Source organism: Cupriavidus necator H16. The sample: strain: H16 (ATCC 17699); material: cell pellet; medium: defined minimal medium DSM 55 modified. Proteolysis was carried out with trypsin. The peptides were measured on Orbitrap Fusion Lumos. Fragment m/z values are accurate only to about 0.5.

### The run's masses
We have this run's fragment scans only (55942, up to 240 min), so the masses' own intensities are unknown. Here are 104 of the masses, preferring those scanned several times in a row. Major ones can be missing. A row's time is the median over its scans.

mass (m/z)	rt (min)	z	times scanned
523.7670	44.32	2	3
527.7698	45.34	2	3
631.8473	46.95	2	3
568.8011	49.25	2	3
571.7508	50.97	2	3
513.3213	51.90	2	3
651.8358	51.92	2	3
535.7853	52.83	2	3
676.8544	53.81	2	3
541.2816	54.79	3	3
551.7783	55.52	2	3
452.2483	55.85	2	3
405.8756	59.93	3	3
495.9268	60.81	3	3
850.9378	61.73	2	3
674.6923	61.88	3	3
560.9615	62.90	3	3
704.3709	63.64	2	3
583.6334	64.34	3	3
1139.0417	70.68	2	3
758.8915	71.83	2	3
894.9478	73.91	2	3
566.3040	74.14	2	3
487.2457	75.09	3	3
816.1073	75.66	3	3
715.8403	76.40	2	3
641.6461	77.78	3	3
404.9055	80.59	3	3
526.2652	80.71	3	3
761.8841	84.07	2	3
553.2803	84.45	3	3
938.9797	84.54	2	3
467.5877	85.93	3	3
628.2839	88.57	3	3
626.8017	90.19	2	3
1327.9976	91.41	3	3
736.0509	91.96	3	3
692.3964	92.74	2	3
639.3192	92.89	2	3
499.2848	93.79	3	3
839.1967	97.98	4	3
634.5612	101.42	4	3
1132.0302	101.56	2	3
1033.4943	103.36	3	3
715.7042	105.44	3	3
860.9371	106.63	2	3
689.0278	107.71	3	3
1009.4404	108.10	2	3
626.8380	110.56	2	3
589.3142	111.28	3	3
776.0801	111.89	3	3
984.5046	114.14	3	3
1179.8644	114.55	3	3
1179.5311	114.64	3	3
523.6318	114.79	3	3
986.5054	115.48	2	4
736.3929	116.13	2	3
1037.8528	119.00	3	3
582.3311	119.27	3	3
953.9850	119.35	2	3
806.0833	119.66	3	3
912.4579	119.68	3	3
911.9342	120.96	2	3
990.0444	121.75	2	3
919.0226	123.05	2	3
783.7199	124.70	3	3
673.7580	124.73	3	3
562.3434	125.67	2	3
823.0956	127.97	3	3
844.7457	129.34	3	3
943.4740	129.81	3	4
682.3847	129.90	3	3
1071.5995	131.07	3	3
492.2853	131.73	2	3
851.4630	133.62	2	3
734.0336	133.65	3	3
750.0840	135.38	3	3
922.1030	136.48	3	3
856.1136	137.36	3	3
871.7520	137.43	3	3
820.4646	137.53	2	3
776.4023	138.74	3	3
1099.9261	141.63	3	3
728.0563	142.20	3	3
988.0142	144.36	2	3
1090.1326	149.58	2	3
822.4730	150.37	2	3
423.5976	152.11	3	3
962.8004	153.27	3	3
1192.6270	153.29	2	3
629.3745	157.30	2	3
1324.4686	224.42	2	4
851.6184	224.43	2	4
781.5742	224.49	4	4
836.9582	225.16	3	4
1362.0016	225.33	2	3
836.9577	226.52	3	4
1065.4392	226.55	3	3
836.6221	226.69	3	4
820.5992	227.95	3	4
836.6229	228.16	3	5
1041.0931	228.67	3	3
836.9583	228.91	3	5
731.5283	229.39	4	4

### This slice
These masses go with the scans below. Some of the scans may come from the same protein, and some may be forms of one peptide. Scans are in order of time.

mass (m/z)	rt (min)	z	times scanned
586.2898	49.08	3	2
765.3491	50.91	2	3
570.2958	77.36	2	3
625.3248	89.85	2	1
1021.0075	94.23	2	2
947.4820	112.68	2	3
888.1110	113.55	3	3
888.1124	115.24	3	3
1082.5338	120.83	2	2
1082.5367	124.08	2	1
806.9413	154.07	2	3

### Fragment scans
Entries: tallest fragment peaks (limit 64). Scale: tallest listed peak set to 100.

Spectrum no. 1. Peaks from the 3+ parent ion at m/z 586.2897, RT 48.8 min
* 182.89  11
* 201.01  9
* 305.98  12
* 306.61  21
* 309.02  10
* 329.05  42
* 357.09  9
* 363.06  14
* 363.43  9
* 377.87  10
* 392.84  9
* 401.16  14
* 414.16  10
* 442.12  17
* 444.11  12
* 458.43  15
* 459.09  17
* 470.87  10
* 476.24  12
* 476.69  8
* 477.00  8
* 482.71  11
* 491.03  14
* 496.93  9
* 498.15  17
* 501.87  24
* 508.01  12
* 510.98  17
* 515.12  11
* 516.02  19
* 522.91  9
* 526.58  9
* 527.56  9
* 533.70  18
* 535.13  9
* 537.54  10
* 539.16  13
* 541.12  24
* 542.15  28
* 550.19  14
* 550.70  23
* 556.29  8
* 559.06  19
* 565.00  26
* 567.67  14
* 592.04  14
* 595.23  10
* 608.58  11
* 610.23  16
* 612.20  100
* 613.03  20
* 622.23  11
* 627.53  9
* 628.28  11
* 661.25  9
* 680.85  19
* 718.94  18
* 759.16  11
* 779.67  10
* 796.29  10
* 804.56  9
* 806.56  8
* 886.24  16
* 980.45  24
Possible sequences:
#1 VKEAISPDGTM(ox)PADGPR	very strong
Source protein: ABC-type transporter, periplasmic component (H16_A2383, Q0K943)
What each peak is: y3 329.05 | b3 357.09 | y4 444.11 | y9(2+) 459.09 | y5-NH3 498.15 | y5 515.12 | b5 541.12 | y6-NH3 595.23 | y12(2+) 608.58 | b6-H2O 610.23 | y6 612.20 | y6 iso1 613.03 | b6 628.28 | y7 759.16

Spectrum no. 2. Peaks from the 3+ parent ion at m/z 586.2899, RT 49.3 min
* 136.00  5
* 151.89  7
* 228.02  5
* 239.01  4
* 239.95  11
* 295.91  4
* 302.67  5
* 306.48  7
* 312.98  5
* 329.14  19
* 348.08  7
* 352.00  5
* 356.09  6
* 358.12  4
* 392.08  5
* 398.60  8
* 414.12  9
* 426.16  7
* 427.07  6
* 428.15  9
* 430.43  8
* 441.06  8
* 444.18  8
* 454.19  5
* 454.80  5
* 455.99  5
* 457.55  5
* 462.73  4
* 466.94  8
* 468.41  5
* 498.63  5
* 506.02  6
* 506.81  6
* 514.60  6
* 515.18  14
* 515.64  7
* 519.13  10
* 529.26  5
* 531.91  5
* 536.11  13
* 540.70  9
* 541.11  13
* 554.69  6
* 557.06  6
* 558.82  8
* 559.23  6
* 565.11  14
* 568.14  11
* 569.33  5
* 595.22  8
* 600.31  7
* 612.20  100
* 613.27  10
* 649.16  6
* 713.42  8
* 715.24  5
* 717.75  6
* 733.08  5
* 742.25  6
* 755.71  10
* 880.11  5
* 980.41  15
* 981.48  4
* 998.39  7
The same precursor as scan 1. The peaks in common include scan 1's y3, y4, y5 and y6.
Possible sequences:
#1 VKEAISPDGTM(ox)PADGPR	very strong
Source protein: ABC-type transporter, periplasmic component (H16_A2383, Q0K943)
What each peak is: b2 228.02 | y3 329.14 | y4-H2O 426.16 | b4 428.15 | y4 444.18 | y5 515.18 | y11(2+) 565.11 | y6-NH3 595.22 | y6 612.20 | y6 iso1 613.27 | y7-NH3 742.25 | b10-H2O 980.41 | b10-H2O iso1 981.48 | b10 998.39

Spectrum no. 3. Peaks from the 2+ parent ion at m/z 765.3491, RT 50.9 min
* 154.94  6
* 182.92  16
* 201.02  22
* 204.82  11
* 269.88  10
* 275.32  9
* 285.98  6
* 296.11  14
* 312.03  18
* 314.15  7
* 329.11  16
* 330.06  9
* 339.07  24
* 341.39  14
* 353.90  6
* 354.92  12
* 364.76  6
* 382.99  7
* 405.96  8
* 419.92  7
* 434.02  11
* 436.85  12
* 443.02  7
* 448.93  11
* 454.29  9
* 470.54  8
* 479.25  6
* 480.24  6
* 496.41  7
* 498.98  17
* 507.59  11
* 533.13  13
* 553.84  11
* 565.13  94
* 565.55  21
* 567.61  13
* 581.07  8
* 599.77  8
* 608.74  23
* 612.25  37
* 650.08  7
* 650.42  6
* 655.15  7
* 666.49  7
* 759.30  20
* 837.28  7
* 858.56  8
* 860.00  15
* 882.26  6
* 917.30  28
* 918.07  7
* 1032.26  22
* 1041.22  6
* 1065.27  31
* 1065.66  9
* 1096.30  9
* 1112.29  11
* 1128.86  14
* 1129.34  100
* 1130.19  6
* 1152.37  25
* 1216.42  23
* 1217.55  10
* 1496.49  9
Compared with scan 1, this peptide measures about 227.16 Da lighter. The peaks in common include scan 1's y3, y6, y7 and y12(2+). Shifted by that mass: scan 1's b5 to 314.15 (b3 here).
Possible sequences:
#1 EAISPDGTM(ox)PADGPR	very strong
Source protein: ABC-type transporter, periplasmic component (H16_A2383, Q0K943)
What each peak is: b2-H2O 182.92 | b2 201.02 | a3 285.98 | b3-H2O 296.11 | y3-NH3 312.03 | b3 314.15 | y3 329.11 | b4-H2O 382.99 | y10-H2O(2+) 507.59 | y11(2+) 565.13 | y12-H2O(2+) 599.77 | y12(2+) 608.74 | y6 612.25 | y7 759.30 | y9 917.30 | y10 1032.26 | y11-NH3 1112.29 | y11 1129.34 | y11 iso1 1130.19 | y12 1216.42 | y12 iso1 1217.55

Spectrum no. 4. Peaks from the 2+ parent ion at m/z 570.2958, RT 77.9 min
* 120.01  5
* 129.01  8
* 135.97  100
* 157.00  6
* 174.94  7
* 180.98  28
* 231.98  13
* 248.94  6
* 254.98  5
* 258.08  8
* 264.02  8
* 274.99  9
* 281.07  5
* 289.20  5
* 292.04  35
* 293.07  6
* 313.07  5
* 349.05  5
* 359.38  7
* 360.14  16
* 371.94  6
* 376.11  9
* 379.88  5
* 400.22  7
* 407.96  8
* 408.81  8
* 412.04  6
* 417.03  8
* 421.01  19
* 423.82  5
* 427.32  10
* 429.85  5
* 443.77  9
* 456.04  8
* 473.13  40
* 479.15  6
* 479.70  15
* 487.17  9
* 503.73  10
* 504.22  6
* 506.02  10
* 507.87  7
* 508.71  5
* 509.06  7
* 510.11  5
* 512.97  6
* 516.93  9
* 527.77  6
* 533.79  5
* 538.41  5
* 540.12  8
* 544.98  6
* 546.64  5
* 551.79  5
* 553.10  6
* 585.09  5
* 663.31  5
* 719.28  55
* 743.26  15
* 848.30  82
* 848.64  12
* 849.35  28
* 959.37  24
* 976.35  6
Possible sequences:
#1 YQEFVLQGR	very strong
Source protein: ABC-type transporter, periplasmic component (H16_A2383, Q0K943)
What each peak is: Imm-F 120.01 | y1-H2O 157.00 | y1 174.94 | y2 231.98 | a2 264.02 | b2-NH3 274.99 | b2 292.04 | y3 360.14 | b3 421.01 | y4-NH3 456.04 | y4 473.13 | y8-H2O(2+) 479.70 | a4 540.12 | y6 719.28 | y7 848.30 | y8-NH3 959.37 | y8 976.35

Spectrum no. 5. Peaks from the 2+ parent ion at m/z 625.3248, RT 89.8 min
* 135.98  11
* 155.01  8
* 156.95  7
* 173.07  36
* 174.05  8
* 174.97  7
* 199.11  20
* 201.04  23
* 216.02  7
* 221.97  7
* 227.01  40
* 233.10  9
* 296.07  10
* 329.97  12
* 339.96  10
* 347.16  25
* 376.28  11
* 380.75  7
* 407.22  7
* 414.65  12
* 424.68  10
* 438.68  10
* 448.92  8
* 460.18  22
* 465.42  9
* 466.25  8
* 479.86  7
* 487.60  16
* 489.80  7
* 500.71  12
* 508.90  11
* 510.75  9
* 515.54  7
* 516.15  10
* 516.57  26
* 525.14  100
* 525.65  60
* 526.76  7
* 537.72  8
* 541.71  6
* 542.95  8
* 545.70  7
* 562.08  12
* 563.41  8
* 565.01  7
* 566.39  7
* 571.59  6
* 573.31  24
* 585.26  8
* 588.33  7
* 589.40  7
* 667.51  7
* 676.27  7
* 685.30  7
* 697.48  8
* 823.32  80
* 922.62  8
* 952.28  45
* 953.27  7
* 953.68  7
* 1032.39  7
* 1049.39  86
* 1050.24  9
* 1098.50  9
Possible sequences:
#1 TVPESYLLGDR	very strong
Source protein: ABC-type transporter, periplasmic component (H16_A2383, Q0K943)
What each peak is: Imm-Y 135.98 | y1-H2O 156.95 | a2 173.07 | b2 201.04 | y3 347.16 | y4 460.18 | y9-H2O(2+) 516.15 | y9(2+) 525.14 | y5 573.31 | y7 823.32 | y8 952.28 | y8 iso1 953.27 | y9-NH3 1032.39 | y9 1049.39 | y9 iso1 1050.24

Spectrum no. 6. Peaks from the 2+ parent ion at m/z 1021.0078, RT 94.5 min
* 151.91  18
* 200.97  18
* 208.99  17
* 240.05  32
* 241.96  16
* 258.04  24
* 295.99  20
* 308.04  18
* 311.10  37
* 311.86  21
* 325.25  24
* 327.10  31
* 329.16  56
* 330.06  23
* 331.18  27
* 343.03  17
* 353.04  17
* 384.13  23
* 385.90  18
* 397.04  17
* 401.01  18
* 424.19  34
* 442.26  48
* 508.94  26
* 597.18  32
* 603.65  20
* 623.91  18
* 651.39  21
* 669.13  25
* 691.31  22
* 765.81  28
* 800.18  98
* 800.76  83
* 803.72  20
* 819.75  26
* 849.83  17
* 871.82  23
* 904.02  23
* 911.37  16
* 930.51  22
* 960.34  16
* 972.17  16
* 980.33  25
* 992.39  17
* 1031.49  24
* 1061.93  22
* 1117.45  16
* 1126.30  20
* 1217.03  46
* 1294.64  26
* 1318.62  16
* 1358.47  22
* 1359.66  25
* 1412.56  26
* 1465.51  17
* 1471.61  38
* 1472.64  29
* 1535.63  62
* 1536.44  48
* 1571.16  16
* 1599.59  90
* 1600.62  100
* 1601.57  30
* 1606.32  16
Possible sequences:
#1 IGVTAPGSSTNM(ox)M(ox)ANFVLAK	moderate
Source protein: ABC-type transporter, periplasmic component (H16_A2383, Q0K943), if the peptide is right
What each peak is: a3 241.96 | y3 331.18 | b4-H2O 353.04 | b5-H2O 424.19 | b5 442.26 | y6 691.31 | y15(2+) 800.18 | y12 1358.47 | y15 1599.59 | y15 iso1 1600.62

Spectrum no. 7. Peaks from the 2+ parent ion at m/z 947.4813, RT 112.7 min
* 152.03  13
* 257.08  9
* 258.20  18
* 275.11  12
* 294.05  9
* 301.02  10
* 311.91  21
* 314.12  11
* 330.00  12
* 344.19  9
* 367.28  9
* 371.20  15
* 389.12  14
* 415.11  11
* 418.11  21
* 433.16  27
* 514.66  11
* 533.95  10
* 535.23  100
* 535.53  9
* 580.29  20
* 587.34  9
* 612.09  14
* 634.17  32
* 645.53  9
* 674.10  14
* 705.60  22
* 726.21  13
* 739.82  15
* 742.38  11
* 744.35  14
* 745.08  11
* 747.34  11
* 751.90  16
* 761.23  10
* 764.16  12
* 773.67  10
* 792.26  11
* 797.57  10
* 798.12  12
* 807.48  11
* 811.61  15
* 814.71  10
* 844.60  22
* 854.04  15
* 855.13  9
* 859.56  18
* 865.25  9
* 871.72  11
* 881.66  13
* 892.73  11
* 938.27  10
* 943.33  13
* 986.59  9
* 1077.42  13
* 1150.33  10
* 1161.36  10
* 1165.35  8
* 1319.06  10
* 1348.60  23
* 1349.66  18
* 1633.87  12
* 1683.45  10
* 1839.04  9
Possible sequences:
#1 IFDGLSEDGQVVVPYQK	strong
Source protein: VOC family protein (H16_B1645, Q0K0P4)
What each peak is: y2-H2O 257.08 | y2 275.11 | b4-H2O 415.11 | b4 433.16 | y4 535.23 | y5 634.17 | b7-H2O 744.35 | precursor-H2O(2+) 938.27 | b11 1161.36 | y12 1348.60 | y12 iso1 1349.66 | y15 1633.87

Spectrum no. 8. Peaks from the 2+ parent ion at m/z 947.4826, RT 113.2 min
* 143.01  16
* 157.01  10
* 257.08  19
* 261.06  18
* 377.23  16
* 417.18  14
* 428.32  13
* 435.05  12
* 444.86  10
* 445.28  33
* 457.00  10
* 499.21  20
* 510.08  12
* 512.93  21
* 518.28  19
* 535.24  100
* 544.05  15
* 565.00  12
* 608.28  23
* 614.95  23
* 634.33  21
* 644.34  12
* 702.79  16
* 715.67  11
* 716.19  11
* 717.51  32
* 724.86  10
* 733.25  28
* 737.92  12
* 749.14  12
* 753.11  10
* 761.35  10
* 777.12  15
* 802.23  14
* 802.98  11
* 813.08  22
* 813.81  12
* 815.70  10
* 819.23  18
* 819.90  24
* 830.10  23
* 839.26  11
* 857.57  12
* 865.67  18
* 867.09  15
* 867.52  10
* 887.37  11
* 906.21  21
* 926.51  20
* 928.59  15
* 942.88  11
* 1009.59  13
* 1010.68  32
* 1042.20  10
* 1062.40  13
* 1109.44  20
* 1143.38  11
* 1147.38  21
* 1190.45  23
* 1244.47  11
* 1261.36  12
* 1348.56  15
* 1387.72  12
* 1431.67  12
The same precursor as scan 7. The peaks in common include scan 7's y4, y5 and y12.
Possible sequences:
#1 IFDGLSEDGQVVVPYQK	strong
Source protein: VOC family protein (H16_B1645, Q0K0P4)
What each peak is: y2-H2O 257.08 | b2 261.06 | a5 or y4-NH3 518.28 | y4 535.24 | y5 634.33 | y6 733.25 | b10 1062.40 | b11-H2O 1143.38 | y11-NH3 1244.47 | y11 1261.36 | y12 1348.56

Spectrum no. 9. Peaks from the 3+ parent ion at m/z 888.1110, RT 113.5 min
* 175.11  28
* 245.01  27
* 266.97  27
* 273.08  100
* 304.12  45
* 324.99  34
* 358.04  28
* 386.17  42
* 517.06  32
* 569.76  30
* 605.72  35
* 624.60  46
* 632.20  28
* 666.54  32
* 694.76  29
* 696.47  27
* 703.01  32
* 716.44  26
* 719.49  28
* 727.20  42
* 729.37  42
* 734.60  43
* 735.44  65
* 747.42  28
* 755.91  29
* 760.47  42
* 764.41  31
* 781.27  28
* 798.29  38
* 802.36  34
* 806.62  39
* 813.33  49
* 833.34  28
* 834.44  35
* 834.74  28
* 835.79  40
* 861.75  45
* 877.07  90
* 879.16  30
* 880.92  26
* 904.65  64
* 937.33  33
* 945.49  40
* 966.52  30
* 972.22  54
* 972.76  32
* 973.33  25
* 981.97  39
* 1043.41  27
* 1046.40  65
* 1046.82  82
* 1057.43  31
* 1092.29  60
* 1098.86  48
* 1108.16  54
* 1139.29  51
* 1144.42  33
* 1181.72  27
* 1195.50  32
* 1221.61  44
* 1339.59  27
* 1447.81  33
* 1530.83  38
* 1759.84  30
Possible sequences:
#1 SGQIDAM(ox)ANLDPVISM(ox)LTQKNEVR	strong
Source protein: ABC-type transporter, periplasmic component (H16_A2383, Q0K943)
What each peak is: y1 175.11 | a3 245.01 | b3 273.08 | b4 386.17 | y4 517.06 | b7 719.49 | b15-H2O(2+) 755.91 | y16(2+) 937.33 | b18(2+) 945.49 | y17(2+) 972.76 | y18(2+) 1046.40 | y20(2+) 1139.29 | y21(2+) or b22(2+) 1195.50 | y10 1221.61 | y13 1530.83

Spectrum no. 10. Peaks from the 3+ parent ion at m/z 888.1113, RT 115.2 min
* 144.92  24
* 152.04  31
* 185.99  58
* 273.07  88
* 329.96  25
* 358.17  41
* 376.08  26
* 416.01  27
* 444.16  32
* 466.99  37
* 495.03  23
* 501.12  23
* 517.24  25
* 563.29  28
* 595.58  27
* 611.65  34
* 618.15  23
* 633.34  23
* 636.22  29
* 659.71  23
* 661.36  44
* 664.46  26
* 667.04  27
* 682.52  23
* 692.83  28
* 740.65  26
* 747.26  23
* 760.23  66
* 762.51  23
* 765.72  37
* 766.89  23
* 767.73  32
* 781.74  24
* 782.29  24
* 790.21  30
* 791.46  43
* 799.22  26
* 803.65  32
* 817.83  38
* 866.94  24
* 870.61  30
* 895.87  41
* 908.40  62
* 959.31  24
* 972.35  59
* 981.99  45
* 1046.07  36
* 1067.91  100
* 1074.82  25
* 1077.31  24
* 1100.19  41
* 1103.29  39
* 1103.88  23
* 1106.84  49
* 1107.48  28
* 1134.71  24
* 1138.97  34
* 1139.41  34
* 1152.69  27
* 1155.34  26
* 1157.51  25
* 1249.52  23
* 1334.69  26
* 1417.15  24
Same precursor as scan 9, but 2 min later. Recurring here: scan 9's b3, y4, y17(2+), y18(2+) and y20(2+).
Possible sequences:
#1 SGQIDAM(ox)ANLDPVISM(ox)LTQKNEVR	very strong
Source protein: ABC-type transporter, periplasmic component (H16_A2383, Q0K943)
What each peak is: b2 144.92 | b3 273.07 | b5 501.12 | y4 517.24 | y10(2+) 611.65 | y13(2+) 765.72 | b8 790.21 | y17(2+) 972.35 | y18(2+) 1046.07 | y9 1134.71 | y20(2+) 1139.41 | y11 1334.69

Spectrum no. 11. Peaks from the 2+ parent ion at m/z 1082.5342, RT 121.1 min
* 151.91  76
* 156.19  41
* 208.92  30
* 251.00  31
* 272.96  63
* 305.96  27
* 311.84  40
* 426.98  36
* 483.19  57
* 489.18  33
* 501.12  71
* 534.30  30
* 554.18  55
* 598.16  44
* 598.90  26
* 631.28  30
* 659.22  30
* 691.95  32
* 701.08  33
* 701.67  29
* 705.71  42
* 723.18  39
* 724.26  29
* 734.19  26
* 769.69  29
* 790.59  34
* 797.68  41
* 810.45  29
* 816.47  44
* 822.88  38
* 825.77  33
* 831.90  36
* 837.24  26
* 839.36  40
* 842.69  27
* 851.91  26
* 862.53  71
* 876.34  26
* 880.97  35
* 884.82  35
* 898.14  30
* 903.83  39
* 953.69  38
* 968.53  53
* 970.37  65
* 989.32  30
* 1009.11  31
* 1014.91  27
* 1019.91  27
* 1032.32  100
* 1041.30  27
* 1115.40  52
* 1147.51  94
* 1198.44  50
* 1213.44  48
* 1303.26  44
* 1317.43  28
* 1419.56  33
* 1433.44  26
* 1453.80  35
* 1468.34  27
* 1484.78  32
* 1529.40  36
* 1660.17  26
Compared with scan 9, the neutral mass is about 498.26 Da lighter. Shared peaks include scan 9's b3. Moved by the same mass: that scan's y10 to 723.18 (y6 here), y13 to 1032.32 (y9 here).
Possible sequences:
#1 SGQIDAM(ox)ANLDPVISM(ox)LTQK	strong
Source protein: ABC-type transporter, periplasmic component (H16_A2383, Q0K943)
What each peak is: b3 272.96 | y4 489.18 | b5 501.12 | b6-H2O 554.18 | y11(2+) 631.28 | b7-H2O 701.08 | y6 723.18 | a9 876.34 | a10 989.32 | y9 1032.32 | y10 1147.51

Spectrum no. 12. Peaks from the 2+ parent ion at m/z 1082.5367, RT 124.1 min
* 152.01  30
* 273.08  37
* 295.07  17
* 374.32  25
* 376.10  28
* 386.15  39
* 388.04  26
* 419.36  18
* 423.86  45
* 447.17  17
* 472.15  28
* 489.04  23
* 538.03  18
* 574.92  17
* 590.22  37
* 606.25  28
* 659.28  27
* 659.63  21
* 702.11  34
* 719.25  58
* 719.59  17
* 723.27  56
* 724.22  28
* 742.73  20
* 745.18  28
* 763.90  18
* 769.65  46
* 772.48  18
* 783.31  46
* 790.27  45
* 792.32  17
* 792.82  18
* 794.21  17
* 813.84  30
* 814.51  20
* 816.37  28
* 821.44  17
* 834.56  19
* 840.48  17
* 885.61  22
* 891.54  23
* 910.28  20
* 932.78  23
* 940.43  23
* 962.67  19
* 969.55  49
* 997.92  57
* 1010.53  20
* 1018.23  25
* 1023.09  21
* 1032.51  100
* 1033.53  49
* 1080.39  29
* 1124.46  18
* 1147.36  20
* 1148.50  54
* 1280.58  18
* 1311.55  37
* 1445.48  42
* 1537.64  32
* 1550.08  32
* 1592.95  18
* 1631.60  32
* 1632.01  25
The same precursor as scan 11, but 3 min later. Recurring here: scan 11's b3, y6 and y9.
Possible sequences:
#1 SGQIDAM(ox)ANLDPVISM(ox)LTQK	very strong
Source protein: ABC-type transporter, periplasmic component (H16_A2383, Q0K943)
What each peak is: b3 273.08 | y3 376.10 | b4 386.15 | y4-NH3 472.15 | b7 719.25 | y6 723.27 | y6 iso1 724.22 | b8 790.27 | y18(2+) 1010.53 | y9 1032.51 | y9 iso1 1033.53 | b13-NH3 1311.55

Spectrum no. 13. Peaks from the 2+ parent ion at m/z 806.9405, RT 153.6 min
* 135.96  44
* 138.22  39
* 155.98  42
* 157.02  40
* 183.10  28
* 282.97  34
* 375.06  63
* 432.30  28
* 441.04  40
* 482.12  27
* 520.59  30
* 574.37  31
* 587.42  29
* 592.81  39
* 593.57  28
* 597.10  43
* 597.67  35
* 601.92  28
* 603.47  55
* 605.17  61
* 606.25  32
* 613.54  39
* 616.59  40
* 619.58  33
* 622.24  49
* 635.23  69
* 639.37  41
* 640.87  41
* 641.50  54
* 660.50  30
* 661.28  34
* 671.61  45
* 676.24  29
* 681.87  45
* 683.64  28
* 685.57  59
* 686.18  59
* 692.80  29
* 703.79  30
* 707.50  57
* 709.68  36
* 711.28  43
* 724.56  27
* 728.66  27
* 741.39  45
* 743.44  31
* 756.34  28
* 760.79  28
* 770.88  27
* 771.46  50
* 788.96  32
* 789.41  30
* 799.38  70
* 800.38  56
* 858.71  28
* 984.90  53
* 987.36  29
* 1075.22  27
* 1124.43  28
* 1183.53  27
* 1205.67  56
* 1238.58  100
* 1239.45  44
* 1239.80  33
Possible sequences:
#1 NLFYYLPLTIAER	very weak
Source protein: ABC-type transporter, periplasmic component (H16_A2383, Q0K943), if the peptide is right
What each peak is: Imm-Y 135.96 | y3 or b3 375.06 | y7 799.38 | y10 1238.58 | y10 iso1 1239.45

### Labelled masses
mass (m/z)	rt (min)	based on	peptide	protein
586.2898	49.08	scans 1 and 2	VKEAISPDGTM(ox)PADGPR	ABC-type transporter, periplasmic component (Q0K943)
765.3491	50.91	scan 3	EAISPDGTM(ox)PADGPR	ABC-type transporter, periplasmic component (Q0K943)
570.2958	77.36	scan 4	YQEFVLQGR	ABC-type transporter, periplasmic component (Q0K943)
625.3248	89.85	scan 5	TVPESYLLGDR	ABC-type transporter, periplasmic component (Q0K943)
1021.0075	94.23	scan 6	IGVTAPGSSTNM(ox)M(ox)ANFVLAK (uncertain)	ABC-type transporter, periplasmic component (Q0K943), if the peptide is right
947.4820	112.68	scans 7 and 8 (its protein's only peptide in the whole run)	IFDGLSEDGQVVVPYQK	VOC family protein (Q0K0P4) (rests on one peptide)
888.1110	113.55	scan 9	SGQIDAM(ox)ANLDPVISM(ox)LTQKNEVR	ABC-type transporter, periplasmic component (Q0K943)
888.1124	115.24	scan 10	SGQIDAM(ox)ANLDPVISM(ox)LTQKNEVR	ABC-type transporter, periplasmic component (Q0K943)
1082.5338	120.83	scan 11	SGQIDAM(ox)ANLDPVISM(ox)LTQK	ABC-type transporter, periplasmic component (Q0K943)
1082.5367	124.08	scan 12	SGQIDAM(ox)ANLDPVISM(ox)LTQK	ABC-type transporter, periplasmic component (Q0K943)
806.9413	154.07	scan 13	NLFYYLPLTIAER (only a guess)	ABC-type transporter, periplasmic component (Q0K943), if the peptide is right

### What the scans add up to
- Scans 1, 2, 3, 4, 5, 9, 10, 11 and 12: 6 peptides of ABC-type transporter, periplasmic component (H16_A2383, Q0K943). These scans cover residues 109-117, 188-211, 274-284 and 294-310 of its 347 residues. Scans 6 and 13 may belong here too.